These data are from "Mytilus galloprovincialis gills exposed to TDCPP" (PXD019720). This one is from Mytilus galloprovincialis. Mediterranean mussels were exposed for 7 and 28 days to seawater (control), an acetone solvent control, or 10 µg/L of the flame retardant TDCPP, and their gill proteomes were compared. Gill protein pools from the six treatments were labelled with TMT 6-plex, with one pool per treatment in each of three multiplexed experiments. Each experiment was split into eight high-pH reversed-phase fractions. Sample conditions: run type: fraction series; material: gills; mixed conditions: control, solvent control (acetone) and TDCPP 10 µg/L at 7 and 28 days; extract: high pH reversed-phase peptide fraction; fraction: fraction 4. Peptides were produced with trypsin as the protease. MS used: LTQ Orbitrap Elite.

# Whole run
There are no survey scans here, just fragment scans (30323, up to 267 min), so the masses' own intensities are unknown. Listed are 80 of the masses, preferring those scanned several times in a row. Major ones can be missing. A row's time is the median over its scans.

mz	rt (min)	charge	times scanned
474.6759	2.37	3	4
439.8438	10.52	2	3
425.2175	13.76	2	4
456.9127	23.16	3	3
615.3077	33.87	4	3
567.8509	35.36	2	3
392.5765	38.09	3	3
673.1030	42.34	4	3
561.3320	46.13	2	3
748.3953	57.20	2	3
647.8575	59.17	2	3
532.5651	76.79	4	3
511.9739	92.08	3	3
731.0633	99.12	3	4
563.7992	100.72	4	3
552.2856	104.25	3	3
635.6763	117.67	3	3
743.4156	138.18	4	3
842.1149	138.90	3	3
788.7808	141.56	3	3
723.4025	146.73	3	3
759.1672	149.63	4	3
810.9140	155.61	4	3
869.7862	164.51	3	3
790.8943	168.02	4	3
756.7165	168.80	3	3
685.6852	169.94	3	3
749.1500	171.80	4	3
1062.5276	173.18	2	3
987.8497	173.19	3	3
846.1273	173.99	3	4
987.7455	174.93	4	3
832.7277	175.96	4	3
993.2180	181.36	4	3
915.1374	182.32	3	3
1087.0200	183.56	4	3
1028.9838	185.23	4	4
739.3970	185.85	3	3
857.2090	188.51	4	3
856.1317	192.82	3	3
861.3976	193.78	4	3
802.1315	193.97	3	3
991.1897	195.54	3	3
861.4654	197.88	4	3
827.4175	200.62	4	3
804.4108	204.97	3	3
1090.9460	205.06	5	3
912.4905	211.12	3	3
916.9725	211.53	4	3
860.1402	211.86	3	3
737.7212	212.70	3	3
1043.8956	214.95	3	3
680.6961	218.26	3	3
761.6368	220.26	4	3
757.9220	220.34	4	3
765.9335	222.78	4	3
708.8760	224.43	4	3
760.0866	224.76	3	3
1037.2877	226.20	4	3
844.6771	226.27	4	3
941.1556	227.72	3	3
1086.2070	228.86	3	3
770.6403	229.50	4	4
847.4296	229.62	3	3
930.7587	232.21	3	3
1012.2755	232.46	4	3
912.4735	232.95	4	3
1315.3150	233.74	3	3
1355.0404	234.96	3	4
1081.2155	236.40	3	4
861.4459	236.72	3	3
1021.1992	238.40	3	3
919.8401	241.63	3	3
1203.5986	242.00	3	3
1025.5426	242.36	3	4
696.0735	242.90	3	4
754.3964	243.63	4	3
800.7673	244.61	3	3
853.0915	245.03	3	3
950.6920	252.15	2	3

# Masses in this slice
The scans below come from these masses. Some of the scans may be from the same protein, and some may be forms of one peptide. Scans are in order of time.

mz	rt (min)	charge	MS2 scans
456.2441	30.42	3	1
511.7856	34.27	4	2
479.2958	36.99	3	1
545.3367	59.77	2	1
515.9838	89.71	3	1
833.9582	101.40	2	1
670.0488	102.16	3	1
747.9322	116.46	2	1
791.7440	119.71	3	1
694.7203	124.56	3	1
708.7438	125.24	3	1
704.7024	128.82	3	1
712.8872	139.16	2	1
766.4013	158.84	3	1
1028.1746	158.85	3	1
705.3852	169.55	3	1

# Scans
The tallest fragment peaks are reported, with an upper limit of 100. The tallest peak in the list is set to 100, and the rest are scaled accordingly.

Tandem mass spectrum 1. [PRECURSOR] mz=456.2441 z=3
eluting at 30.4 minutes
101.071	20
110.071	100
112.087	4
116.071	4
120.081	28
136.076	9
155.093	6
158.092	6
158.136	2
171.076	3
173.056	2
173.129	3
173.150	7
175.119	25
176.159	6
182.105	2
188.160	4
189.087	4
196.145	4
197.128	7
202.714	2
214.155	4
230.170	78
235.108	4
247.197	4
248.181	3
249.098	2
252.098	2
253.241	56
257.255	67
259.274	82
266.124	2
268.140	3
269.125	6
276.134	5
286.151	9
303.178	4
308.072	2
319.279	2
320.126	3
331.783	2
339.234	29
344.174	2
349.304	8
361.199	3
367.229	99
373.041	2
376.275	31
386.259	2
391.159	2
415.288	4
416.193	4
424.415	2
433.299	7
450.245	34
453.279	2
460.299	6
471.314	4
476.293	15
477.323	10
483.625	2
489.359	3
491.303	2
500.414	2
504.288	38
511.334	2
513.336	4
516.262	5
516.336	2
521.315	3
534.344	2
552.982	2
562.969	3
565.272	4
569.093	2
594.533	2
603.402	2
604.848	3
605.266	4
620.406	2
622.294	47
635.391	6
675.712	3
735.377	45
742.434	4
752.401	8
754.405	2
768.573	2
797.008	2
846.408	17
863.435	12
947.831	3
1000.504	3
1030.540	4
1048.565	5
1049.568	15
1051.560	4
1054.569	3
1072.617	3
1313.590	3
ID: [+229.1629]-HHQLGDFQR
P(correct): 0.99
From: 18 kDa Sin3-associated polypeptide (MGAL_10B019566, A0A8B6EMH5)
Peaks accounted for:
* 175.119 = y1+ +R
* 303.178 = y2+ +Q
* 450.245 = y3+ +F
* 565.272 = y4+ +D
* 622.294 = y5+ +G
* 735.377 = y6+ +L
* 863.435 = y7+ +Q
* 1000.504 = y8+ +H
* 367.229 = b1+ +[+229.1629]-H
* 504.288 = b2+ +H
* 158.092 = y1-NH3+
* 286.151 = y2-NH3+
* 605.266 = y5-NH3+
* 846.408 = y7-NH3+
* 339.234 = a1+
* 476.293 = a2+
* 173.056 = internal GD
* 266.124 = internal HQ
* 276.134 = internal FQ
* 320.126 = internal GDF
* 391.159 = internal DFQ
* 101.071 = imm(Q)
* 110.071 = imm(H)
* 112.087 = imm(R-NH3)
* 120.081 = imm(F)
* 230.170 = whole tag

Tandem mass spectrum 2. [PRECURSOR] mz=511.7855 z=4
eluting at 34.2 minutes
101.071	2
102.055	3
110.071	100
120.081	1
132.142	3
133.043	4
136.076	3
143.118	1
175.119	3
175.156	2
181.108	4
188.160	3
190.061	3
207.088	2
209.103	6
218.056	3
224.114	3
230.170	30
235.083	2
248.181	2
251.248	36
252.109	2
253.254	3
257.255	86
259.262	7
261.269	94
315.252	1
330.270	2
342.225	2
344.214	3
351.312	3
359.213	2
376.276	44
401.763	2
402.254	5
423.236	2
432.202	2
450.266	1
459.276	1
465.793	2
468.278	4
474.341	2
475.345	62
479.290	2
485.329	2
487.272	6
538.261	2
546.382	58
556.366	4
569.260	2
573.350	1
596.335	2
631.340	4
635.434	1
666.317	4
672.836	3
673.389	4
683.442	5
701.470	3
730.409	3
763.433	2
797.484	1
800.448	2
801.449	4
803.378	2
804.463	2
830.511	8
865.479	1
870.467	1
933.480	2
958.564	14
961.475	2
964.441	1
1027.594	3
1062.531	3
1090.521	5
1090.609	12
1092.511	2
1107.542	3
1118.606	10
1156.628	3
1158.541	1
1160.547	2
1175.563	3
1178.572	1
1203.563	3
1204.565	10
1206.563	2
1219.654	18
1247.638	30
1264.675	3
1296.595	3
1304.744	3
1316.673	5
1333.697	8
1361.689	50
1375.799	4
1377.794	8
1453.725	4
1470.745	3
ID: [+229.1629]-NK[+229.1629]EQC[+57.0215]ENHAVK[+229.1629]
P(correct): 0.99
From: Short-chain collagen C4-like (MGAL_10B064882, A0A8B6DAM8)
Peaks accounted for:
* 376.276 = y1+ +K[+229.1629]
* 475.345 = y2+ +V
* 546.382 = y3+ +A
* 683.442 = y4+ +H
* 342.225 = y4++
* 797.484 = y5+ +N
* 344.214 = b1+ +[+229.1629]-N
* 701.470 = b2+ +K[+229.1629]
* 830.511 = b3+ +E
* 958.564 = b4+ +Q
* 1118.606 = b5+ +C[+57.0215]
* 1247.638 = b6+ +E
* 1361.689 = b7+ +N
* 672.836 = b7-NH3++
* 1090.609 = a5+
* 1219.654 = a6+
* 1333.697 = a7+
* 181.108 = internal HA-CO
* 209.103 = internal HA
* 224.114 = internal NH-CO
* 252.109 = internal NH
* 101.071 = imm(Q)
* 102.055 = imm(E)
* 110.071 = imm(H)
* 133.043 = imm(C(cam))
* 230.170 = whole tag

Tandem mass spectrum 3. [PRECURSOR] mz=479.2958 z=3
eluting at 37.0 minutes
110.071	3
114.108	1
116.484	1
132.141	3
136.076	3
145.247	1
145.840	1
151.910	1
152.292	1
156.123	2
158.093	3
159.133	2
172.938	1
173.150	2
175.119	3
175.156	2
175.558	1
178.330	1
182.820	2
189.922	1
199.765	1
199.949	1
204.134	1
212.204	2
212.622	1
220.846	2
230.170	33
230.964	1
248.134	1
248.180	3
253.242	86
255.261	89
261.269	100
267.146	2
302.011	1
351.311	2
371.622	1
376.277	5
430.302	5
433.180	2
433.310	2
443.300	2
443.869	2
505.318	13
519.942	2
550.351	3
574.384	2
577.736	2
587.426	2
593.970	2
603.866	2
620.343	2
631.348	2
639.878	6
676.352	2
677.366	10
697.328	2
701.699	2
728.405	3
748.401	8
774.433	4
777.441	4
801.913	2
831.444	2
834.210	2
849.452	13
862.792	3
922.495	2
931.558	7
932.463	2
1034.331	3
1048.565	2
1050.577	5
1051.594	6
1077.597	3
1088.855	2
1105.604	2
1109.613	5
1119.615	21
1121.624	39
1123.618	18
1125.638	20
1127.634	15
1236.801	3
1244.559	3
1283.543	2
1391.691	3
ID: [+229.1629]-K[+229.1629]TAGDEK[+229.1629]
P(correct): 0.90
From: Cilia- and flagella-associated protein 77 (MGAL_10B044027, A0A8B6F8W6)
Peaks accounted for:
* 376.277 = y1+ +K[+229.1629]
* 505.318 = y2+ +E
* 620.343 = y3+ +D
* 677.366 = y4+ +G
* 748.401 = y5+ +A
* 849.452 = y6+ +T
* 587.426 = b1+ +[+229.1629]-K[+229.1629]
* 931.558 = b5+
* 831.444 = y6-H2O+
* 230.170 = whole tag

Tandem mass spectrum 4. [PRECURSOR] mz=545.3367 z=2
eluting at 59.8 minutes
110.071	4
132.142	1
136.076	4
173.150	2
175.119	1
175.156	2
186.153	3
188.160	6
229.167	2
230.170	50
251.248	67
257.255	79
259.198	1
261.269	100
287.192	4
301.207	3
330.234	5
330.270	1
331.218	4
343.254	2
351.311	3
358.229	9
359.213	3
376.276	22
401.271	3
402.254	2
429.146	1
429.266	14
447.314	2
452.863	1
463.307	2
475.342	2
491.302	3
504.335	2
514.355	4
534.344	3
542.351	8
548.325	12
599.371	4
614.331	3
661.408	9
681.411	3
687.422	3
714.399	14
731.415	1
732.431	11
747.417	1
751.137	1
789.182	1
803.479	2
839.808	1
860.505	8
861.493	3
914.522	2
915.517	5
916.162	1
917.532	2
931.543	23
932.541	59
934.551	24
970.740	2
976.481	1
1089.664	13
ID: [+229.1629]-GAAIGDK[+229.1629]
P(correct): 0.99
From: Aminoacyl tRNA synthase complex-interacting multifunctional protein 1 (MGAL_10B085889, A0A8B6ECU5)
Peaks accounted for:
* 376.276 = y1+ +K[+229.1629]
* 491.302 = y2+ +D
* 548.325 = y3+ +G
* 661.408 = y4+ +I
* 803.479 = y6+ +AA
* 287.192 = b1+ +[+229.1629]-G
* 358.229 = b2+ +A
* 429.266 = b3+ +A
* 542.351 = b4+ +I
* 599.371 = b5+ +G
* 714.399 = b6+ +D
* 259.198 = a1+
* 330.234 = a2+
* 401.271 = a3+
* 514.355 = a4+
* 1089.664 = prec+
* 230.170 = whole tag

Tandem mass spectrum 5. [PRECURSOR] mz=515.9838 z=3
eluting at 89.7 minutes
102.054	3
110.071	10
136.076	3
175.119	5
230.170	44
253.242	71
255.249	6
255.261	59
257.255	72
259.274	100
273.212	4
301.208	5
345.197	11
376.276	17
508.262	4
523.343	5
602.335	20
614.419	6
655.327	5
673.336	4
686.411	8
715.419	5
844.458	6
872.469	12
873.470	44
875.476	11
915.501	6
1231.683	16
ID: [+229.1629]-AVSDLEAVRK[+229.1629]
P(correct): 0.90
From: Endoplasmic reticulum transmembrane protein (MGAL_10B048611, A0A8B6F1A7)
Peaks accounted for:
* 376.276 = y1+ +K[+229.1629]
* 301.208 = b1+ +[+229.1629]-A
* 602.335 = b4+ +VSD
* 715.419 = b5+ +L
* 844.458 = b6+ +E
* 915.501 = b7+ +A
* 614.419 = y3-NH3+
* 273.212 = a1+
* 102.054 = imm(E)
* 230.170 = whole tag

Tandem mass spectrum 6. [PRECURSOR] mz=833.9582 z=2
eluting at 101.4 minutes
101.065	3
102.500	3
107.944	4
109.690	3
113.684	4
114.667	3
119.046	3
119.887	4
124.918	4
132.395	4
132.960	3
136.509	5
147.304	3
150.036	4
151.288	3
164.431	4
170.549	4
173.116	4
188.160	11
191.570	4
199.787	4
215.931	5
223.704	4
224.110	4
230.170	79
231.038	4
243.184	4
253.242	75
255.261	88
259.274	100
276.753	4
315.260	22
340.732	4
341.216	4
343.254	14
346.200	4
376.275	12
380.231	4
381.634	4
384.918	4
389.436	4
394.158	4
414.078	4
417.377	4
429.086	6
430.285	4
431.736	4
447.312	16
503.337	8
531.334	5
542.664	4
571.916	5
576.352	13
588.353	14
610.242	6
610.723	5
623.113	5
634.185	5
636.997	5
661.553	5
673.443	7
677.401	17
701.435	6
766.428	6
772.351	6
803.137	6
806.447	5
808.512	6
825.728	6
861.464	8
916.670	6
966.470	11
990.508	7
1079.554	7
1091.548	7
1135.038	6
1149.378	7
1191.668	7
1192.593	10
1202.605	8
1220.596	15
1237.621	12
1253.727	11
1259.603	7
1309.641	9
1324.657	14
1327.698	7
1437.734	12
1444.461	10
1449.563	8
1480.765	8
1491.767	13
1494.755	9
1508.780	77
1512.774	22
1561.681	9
ID: [+229.1629]-LSTGLC[+57.0215]ETEAK[+229.1629]
P(correct): 0.99
From: Dynein heavy chain, axonemal (MGAL_10B063052, A0A8B6HBF9)
Peaks accounted for:
* 376.275 = y1+ +K[+229.1629]
* 447.312 = y2+ +A
* 576.352 = y3+ +E
* 677.401 = y4+ +T
* 806.447 = y5+ +E
* 966.470 = y6+ +C[+57.0215]
* 1079.554 = y7+ +L
* 1237.621 = y9+ +TG
* 1324.657 = y10+ +S
* 343.254 = b1+ +[+229.1629]-L
* 430.285 = b2+ +S
* 531.334 = b3+ +T
* 588.353 = b4+ +G
* 701.435 = b5+ +L
* 861.464 = b6+ +C[+57.0215]
* 990.508 = b7+ +E
* 1091.548 = b8+ +T
* 1220.596 = b9+ +E
* 315.260 = a1+
* 503.337 = a3+
* 673.443 = a5+
* 230.170 = whole tag

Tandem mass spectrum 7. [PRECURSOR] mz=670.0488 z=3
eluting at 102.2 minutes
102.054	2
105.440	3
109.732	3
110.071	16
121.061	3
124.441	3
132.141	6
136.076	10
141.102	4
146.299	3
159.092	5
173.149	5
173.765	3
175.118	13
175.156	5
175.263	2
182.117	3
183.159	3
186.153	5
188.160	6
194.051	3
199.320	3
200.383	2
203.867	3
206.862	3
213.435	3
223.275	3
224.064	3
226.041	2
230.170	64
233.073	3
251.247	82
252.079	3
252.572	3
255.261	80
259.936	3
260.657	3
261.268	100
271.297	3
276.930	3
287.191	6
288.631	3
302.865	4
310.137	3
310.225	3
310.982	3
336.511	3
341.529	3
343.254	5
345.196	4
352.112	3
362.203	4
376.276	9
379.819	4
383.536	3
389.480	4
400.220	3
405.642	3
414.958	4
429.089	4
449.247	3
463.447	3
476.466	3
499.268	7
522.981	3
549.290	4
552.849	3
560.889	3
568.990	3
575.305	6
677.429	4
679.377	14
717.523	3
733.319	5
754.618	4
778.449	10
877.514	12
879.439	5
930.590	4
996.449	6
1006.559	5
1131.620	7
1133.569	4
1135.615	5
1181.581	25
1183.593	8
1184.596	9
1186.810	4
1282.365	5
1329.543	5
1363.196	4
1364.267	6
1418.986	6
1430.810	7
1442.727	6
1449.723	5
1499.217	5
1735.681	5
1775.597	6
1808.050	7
ID: [+229.1629]-DK[+229.1629]NWEVVESSK[+229.1629]
P(correct): 0.85
Runners-up: none of these (0.15)
From: Dynein heavy chain, axonemal (MGAL_10B063052, A0A8B6HBF9)
Peaks accounted for:
* 376.276 = y1+ +K[+229.1629]
* 679.377 = y4+ +ESS
* 778.449 = y5+ +V
* 877.514 = y6+ +V
* 1006.559 = y7+ +E
* 345.196 = b1+ +[+229.1629]-D
* 1131.620 = b5+
* 102.054 = imm(E)
* 159.092 = imm(W)
* 230.170 = whole tag

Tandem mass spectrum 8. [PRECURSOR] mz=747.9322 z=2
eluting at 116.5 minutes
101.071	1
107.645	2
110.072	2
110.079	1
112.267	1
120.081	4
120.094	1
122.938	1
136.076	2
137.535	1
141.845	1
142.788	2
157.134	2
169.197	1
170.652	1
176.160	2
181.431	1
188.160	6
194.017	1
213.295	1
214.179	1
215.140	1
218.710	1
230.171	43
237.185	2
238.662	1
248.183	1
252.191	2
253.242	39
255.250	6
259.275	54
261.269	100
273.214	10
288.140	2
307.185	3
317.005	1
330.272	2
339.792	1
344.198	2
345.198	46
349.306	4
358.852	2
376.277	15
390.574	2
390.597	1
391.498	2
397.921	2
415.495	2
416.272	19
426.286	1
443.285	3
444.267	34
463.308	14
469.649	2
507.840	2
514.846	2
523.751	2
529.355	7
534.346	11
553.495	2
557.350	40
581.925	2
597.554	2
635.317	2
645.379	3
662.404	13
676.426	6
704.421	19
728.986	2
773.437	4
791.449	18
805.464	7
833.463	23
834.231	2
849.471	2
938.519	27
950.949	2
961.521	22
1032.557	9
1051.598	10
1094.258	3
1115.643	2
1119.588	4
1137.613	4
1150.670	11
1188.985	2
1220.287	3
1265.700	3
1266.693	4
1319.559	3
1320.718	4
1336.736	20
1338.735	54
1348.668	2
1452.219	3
ID: [+229.1629]-DVIFEQASK[+229.1629]
P(correct): 0.99
From: Uncharacterized protein (MGAL_10B076708, A0A8B6G3W0)
Peaks accounted for:
* 376.277 = y1+ +K[+229.1629]
* 463.308 = y2+ +S
* 534.346 = y3+ +A
* 662.404 = y4+ +Q
* 791.449 = y5+ +E
* 938.519 = y6+ +F
* 1051.598 = y7+ +I
* 1150.670 = y8+ +V
* 345.198 = b1+ +[+229.1629]-D
* 444.267 = b2+ +V
* 557.350 = b3+ +I
* 704.421 = b4+ +F
* 833.463 = b5+ +E
* 961.521 = b6+ +Q
* 1032.557 = b7+ +A
* 1119.588 = b8+ +S
* 645.379 = y4-NH3+
* 773.437 = y5-H2O+
* 416.272 = a2+
* 529.355 = a3+
* 676.426 = a4+
* 805.464 = a5+
* 101.071 = imm(Q)
* 120.081 = imm(F)
* 230.171 = whole tag

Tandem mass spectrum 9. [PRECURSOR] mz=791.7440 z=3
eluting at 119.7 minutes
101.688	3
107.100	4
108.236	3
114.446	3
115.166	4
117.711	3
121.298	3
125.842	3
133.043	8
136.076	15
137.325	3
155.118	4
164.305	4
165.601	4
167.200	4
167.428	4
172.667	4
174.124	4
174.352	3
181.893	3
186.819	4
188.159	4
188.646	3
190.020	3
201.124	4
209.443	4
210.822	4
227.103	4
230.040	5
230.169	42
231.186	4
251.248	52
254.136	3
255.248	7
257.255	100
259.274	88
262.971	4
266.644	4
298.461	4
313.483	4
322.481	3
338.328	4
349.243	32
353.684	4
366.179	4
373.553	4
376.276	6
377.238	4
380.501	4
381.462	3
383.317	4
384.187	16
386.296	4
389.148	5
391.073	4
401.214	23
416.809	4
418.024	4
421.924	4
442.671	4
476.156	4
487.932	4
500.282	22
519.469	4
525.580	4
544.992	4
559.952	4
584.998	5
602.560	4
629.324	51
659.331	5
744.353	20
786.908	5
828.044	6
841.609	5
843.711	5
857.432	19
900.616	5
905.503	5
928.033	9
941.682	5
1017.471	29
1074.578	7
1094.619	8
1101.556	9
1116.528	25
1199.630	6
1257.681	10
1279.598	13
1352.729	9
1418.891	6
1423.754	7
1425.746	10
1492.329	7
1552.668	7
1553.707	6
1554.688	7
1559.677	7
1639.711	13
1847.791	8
ID: [+229.1629]-FK[+229.1629]SGSEYVC[+57.0215]IDEVPER
P(correct): 0.99
From: Short-chain collagen C4-like (MGAL_10B064882, A0A8B6DAM8)
Peaks accounted for:
* 401.214 = y3+ +PER
* 500.282 = y4+ +V
* 629.324 = y5+ +E
* 744.353 = y6+ +D
* 857.432 = y7+ +I
* 1017.471 = y8+ +C[+57.0215]
* 1116.528 = y9+ +V
* 1279.598 = y10+ +Y
* 1552.668 = y13+ +GSE
* 1639.711 = y14+ +S
* 377.238 = b1+ +[+229.1629]-F
* 1094.619 = b6+
* 1257.681 = b7+ +Y
* 384.187 = y3-NH3+
* 349.243 = a1+
* 389.148 = internal C[+57.0215]ID
* 133.043 = imm(C(cam))
* 136.076 = imm(Y)
* 230.169 = whole tag

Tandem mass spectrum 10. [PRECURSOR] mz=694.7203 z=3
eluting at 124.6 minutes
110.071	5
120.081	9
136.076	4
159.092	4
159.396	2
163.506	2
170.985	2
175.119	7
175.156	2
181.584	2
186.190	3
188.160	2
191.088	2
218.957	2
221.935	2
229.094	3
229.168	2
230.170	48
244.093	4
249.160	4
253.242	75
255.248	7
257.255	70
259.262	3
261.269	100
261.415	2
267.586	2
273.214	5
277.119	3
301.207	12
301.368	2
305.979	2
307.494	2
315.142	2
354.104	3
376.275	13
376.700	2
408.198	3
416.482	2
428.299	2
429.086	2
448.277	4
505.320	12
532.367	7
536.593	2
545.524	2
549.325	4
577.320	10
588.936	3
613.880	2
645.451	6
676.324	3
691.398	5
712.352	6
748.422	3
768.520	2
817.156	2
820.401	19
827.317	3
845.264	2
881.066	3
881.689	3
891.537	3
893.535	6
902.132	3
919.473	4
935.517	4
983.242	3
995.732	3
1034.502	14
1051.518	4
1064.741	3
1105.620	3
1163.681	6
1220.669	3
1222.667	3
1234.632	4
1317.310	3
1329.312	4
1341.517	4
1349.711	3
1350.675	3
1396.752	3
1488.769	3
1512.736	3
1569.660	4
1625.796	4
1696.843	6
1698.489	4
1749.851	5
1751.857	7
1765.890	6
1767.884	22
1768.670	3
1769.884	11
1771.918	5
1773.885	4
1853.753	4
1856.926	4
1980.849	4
ID: [+229.1629]-AFEQDVDK[+229.1629]WEK[+229.1629]
P(correct): 0.99
From: Dynein heavy chain, axonemal (MGAL_10B063052, A0A8B6HBF9)
Peaks accounted for:
* 376.275 = y1+ +K[+229.1629]
* 505.320 = y2+ +E
* 691.398 = y3+ +W
* 1163.681 = y5+ +DK[+229.1629]
* 301.207 = b1+ +[+229.1629]-A
* 448.277 = b2+ +F
* 577.320 = b3+ +E
* 820.401 = b5+ +QD
* 919.473 = b6+ +V
* 1034.502 = b7+ +D
* 273.214 = a1+
* 549.325 = a3+
* 120.081 = imm(F)
* 159.092 = imm(W)
* 230.170 = whole tag

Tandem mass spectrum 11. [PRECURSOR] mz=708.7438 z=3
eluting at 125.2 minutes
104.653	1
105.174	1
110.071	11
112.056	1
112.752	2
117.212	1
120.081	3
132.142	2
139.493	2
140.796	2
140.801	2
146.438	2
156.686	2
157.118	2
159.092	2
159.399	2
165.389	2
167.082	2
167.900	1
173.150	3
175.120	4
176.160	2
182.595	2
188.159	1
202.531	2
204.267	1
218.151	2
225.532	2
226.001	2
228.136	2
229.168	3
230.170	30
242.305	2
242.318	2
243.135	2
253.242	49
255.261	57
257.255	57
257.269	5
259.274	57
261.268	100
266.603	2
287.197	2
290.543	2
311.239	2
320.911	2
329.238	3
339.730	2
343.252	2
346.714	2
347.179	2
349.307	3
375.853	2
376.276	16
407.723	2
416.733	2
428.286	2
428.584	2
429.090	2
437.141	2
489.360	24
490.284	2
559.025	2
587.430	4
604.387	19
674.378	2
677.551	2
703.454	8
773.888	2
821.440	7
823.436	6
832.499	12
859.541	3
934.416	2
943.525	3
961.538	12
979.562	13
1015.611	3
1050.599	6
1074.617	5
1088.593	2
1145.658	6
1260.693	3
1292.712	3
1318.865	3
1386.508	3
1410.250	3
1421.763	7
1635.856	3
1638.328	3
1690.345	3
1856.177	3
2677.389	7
ID: [+229.1629]-K[+229.1629]YNN[+0.9840]ALEEVDLK[+229.1629]
P(correct): 0.95
From: Endoplasmic reticulum transmembrane protein (MGAL_10B048611, A0A8B6F1A7)
Peaks accounted for:
* 376.276 = y1+ +K[+229.1629]
* 489.360 = y2+ +L
* 604.387 = y3+ +D
* 703.454 = y4+ +V
* 832.499 = y5+ +E
* 961.538 = y6+ +E
* 1074.617 = y7+ +L
* 1145.658 = y8+ +A
* 1260.693 = y9+ +N[+0.9840]
* 587.430 = b1+ +[+229.1629]-K[+229.1629]
* 979.562 = b4+ +YNN[+0.9840]
* 490.284 = b4++
* 1050.599 = b5+ +A
* 1292.712 = b7+ +LE
* 1421.763 = b8+ +E
* 1635.856 = b10+ +VD
* 943.525 = y6-H2O+
* 230.170 = whole tag

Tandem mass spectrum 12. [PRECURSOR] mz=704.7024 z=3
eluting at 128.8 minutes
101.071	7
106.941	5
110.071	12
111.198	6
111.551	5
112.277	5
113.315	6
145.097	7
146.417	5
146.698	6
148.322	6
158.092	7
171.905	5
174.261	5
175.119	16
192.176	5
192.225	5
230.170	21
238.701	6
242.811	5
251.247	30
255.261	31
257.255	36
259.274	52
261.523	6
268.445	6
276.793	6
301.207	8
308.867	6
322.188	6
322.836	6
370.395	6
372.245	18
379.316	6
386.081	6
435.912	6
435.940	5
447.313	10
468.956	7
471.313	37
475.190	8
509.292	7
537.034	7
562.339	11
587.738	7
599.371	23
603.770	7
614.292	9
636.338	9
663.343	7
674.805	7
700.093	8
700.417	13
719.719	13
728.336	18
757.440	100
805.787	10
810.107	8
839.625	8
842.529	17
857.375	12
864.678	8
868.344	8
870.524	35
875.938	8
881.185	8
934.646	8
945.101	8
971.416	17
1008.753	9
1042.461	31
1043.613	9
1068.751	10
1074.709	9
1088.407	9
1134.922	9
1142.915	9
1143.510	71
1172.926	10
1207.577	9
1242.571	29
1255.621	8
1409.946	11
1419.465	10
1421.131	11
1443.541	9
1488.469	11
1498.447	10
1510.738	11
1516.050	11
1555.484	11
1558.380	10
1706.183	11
ID: [+229.1629]-AAVQTGLVTANENYEFR
P(correct): 0.99
From: Cilia- and flagella-associated protein 77 (MGAL_10B044027, A0A8B6F8W6)
Peaks accounted for:
* 175.119 = y1+ +R
* 322.188 = y2+ +F
* 614.292 = y4+ +YE
* 728.336 = y5+ +N
* 857.375 = y6+ +E
* 971.416 = y7+ +N
* 1042.461 = y8+ +A
* 1143.510 = y9+ +T
* 1242.571 = y10+ +V
* 301.207 = b1+ +[+229.1629]-A
* 372.245 = b2+ +A
* 471.313 = b3+ +V
* 599.371 = b4+ +Q
* 700.417 = b5+ +T
* 757.440 = b6+ +G
* 870.524 = b7+ +L
* 158.092 = y1-NH3+
* 842.529 = a7+
* 101.071 = imm(Q)
* 230.170 = whole tag

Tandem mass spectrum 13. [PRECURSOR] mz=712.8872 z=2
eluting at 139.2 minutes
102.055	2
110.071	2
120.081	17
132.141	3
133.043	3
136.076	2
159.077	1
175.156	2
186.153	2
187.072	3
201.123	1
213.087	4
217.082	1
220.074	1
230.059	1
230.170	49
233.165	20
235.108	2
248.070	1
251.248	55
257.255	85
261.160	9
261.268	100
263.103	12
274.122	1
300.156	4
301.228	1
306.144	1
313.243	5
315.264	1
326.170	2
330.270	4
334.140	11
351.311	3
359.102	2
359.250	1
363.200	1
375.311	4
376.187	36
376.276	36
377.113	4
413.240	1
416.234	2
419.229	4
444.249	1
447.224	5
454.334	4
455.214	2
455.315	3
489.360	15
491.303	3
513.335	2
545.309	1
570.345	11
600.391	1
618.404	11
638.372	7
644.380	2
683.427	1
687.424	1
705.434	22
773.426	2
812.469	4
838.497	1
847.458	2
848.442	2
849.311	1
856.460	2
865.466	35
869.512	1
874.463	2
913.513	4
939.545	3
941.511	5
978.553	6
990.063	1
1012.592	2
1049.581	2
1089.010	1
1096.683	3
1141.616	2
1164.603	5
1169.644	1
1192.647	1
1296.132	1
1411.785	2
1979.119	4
ID: LFDAIC[+57.0215]SEIK[+229.1629]
P(correct): 0.99
From: Short-chain collagen C4-like (MGAL_10B064882, A0A8B6DAM8)
Peaks accounted for:
* 376.276 = y1+ +K[+229.1629]
* 489.360 = y2+ +I
* 618.404 = y3+ +E
* 705.434 = y4+ +S
* 865.466 = y5+ +C[+57.0215]
* 978.553 = y6+ +I
* 1049.581 = y7+ +A
* 1164.603 = y8+ +D
* 261.160 = b2+ +LF
* 376.187 = b3+ +D
* 447.224 = b4+ +A
* 359.250 = y1-NH3+
* 600.391 = y3-H2O+
* 687.424 = y4-H2O+
* 847.458 = y5-H2O+
* 848.442 = y5-NH3+
* 233.165 = a2+
* 419.229 = a4+
* 300.156 = internal DAI
* 334.140 = internal FDA
* 359.102 = internal C[+57.0215]SE-H2O
* 377.113 = internal C[+57.0215]SE
* 102.055 = imm(E)
* 120.081 = imm(F)
* 133.043 = imm(C(cam))
* 230.170 = whole tag

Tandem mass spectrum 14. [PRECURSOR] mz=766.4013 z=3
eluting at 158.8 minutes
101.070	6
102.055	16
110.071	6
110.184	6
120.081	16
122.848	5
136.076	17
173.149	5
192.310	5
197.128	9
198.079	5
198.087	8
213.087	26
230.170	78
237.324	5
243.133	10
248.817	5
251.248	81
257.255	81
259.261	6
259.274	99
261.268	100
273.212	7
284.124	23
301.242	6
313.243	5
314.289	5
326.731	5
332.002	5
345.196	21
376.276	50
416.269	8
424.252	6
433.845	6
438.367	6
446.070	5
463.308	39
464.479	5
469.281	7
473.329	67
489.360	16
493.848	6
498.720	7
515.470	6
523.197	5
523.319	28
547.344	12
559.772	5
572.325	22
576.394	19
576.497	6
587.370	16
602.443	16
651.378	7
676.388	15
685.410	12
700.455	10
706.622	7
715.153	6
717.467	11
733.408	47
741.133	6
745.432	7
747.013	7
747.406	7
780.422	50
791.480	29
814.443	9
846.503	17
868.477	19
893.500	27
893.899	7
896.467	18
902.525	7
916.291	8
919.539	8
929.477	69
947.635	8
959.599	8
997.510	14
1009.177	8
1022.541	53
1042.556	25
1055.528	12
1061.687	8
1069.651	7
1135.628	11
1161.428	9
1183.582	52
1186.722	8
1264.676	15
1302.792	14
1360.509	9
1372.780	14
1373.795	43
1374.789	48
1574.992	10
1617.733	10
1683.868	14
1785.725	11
ID: [+229.1629]-VFAEGYTGEPDAMLNPK[+229.1629]
P(correct): 0.99
From: Aminoacyl tRNA synthase complex-interacting multifunctional protein 1 (MGAL_10B085889, A0A8B6ECU5)
Peaks accounted for:
* 376.276 = y1+ +K[+229.1629]
* 473.329 = y2+ +P
* 587.370 = y3+ +N
* 700.455 = y4+ +L
* 902.525 = y6+ +AM
* 547.344 = b3+ +[+229.1629]-VFA
* 676.388 = b4+ +E
* 733.408 = b5+ +G
* 896.467 = b6+ +Y
* 997.510 = b7+ +T
* 1183.582 = b9+ +GE
* 301.242 = a1+
* 868.477 = a6+
* 102.055 = imm(E)
* 120.081 = imm(F)
* 136.076 = imm(Y)
* 230.170 = whole tag

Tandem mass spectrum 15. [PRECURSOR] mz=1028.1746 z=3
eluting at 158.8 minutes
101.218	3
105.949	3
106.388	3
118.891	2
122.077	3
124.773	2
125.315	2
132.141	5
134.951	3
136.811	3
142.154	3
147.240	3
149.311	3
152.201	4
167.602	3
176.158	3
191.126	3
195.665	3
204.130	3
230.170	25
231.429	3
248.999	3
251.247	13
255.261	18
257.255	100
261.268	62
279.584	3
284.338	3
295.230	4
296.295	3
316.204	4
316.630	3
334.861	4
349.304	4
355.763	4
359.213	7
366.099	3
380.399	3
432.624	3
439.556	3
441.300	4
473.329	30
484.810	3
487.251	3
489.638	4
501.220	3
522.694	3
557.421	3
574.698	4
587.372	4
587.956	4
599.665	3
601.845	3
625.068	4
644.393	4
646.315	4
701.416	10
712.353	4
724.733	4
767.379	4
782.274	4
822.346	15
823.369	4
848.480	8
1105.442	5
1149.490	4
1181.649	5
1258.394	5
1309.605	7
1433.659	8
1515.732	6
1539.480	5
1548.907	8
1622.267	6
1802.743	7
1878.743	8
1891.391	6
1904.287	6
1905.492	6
ID: [+229.1629]-EC[+57.0215]TSDWEK[+229.1629]EYN[+0.9840]GYLFGGNPK[+229.1629]
P(correct): 0.90
From: Short-chain collagen C4-like (MGAL_10B064882, A0A8B6DAM8)
Peaks accounted for:
* 473.329 = y2+ +PK[+229.1629]
* 587.372 = y3+ +N
* 644.393 = y4+ +G
* 701.416 = y5+ +G
* 848.480 = y6+ +F
* 1181.649 = y9+ +GYL
* 359.213 = b1+ +[+229.1629]-E
* 822.346 = b5+
* 230.170 = whole tag

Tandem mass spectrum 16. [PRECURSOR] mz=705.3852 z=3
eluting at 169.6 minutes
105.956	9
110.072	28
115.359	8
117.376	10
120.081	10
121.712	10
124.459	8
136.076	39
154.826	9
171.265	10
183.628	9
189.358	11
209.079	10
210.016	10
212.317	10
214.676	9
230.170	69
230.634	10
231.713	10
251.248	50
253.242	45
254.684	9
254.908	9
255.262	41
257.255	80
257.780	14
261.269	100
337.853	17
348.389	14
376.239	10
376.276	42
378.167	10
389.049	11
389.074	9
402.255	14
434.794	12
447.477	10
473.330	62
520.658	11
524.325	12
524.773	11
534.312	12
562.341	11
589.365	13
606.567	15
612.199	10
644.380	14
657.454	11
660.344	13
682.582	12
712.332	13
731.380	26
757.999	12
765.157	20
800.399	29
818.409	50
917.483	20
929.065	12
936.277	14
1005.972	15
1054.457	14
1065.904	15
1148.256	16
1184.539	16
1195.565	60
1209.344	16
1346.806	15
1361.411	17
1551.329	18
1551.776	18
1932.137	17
ID: [+229.1629]-DISDASVYDVYALPK[+229.1629]
P(correct): 0.99
From: 40S ribosomal protein S26 (MGAL_10B021156, A0A8B6EK07)
Peaks accounted for:
* 376.276 = y1+ +K[+229.1629]
* 473.330 = y2+ +P
* 657.454 = y4+ +AL
* 660.344 = b4+
* 731.380 = b5+ +A
* 818.409 = b6+ +S
* 917.483 = b7+ +V
* 1195.565 = b9+ +YD
* 800.399 = b6-H2O+
* 378.167 = internal VYD
* 136.076 = imm(Y)
* 230.170 = whole tag

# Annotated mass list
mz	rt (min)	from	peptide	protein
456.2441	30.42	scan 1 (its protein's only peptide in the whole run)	[+229.1629]-HHQLGDFQR	18 kDa Sin3-associated polypeptide (A0A8B6EMH5) (rests on one peptide)
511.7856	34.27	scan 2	[+229.1629]-NK[+229.1629]EQC[+57.0215]ENHAVK[+229.1629]	Short-chain collagen C4-like (A0A8B6DAM8)
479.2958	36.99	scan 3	[+229.1629]-K[+229.1629]TAGDEK[+229.1629]	Cilia- and flagella-associated protein 77 (A0A8B6F8W6)
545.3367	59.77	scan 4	[+229.1629]-GAAIGDK[+229.1629]	Aminoacyl tRNA synthase complex-interacting multifunctional protein 1 (A0A8B6ECU5)
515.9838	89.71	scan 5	[+229.1629]-AVSDLEAVRK[+229.1629]	Endoplasmic reticulum transmembrane protein (A0A8B6F1A7)
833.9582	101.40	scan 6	[+229.1629]-LSTGLC[+57.0215]ETEAK[+229.1629]	Dynein heavy chain, axonemal (A0A8B6HBF9)
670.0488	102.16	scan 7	[+229.1629]-DK[+229.1629]NWEVVESSK[+229.1629]	Dynein heavy chain, axonemal (A0A8B6HBF9)
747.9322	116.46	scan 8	[+229.1629]-DVIFEQASK[+229.1629]	Uncharacterized protein (A0A8B6G3W0)
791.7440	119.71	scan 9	[+229.1629]-FK[+229.1629]SGSEYVC[+57.0215]IDEVPER	Short-chain collagen C4-like (A0A8B6DAM8)
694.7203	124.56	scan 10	[+229.1629]-AFEQDVDK[+229.1629]WEK[+229.1629]	Dynein heavy chain, axonemal (A0A8B6HBF9)
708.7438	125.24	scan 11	[+229.1629]-K[+229.1629]YNN[+0.9840]ALEEVDLK[+229.1629]	Endoplasmic reticulum transmembrane protein (A0A8B6F1A7)
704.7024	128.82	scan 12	[+229.1629]-AAVQTGLVTANENYEFR	Cilia- and flagella-associated protein 77 (A0A8B6F8W6)
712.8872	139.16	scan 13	LFDAIC[+57.0215]SEIK[+229.1629]	Short-chain collagen C4-like (A0A8B6DAM8)
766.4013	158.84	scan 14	[+229.1629]-VFAEGYTGEPDAMLNPK[+229.1629]	Aminoacyl tRNA synthase complex-interacting multifunctional protein 1 (A0A8B6ECU5)
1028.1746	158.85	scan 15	[+229.1629]-EC[+57.0215]TSDWEK[+229.1629]EYN[+0.9840]GYLFGGNPK[+229.1629]	Short-chain collagen C4-like (A0A8B6DAM8)
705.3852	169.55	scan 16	[+229.1629]-DISDASVYDVYALPK[+229.1629]	40S ribosomal protein S26 (A0A8B6EK07)

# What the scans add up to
- Scans 2, 9, 13 and 15: 4 peptides of Short-chain collagen C4-like (MGAL_10B064882, A0A8B6DAM8). These scans cover residues 18-28, 31-40 and 158-193 of its 235 residues.
- Scans 3 and 12: 2 peptides of Cilia- and flagella-associated protein 77 (MGAL_10B044027, A0A8B6F8W6). These scans cover residues 100-116 and 124-130 of its 271 residues.
- Scans 4 and 14: 2 peptides of Aminoacyl tRNA synthase complex-interacting multifunctional protein 1 (MGAL_10B085889, A0A8B6ECU5). These scans cover residues 155-178 of its 223 residues.
- Scans 5 and 11: 2 peptides of Endoplasmic reticulum transmembrane protein (MGAL_10B048611, A0A8B6F1A7). These scans cover residues 73-84 and 195-204 of its 235 residues.
- Scans 6, 7 and 10: 3 peptides of Dynein heavy chain, axonemal (MGAL_10B063052, A0A8B6HBF9). These scans cover residues 1182-1192, 1381-1391 and 1522-1532 of its 2006 residues.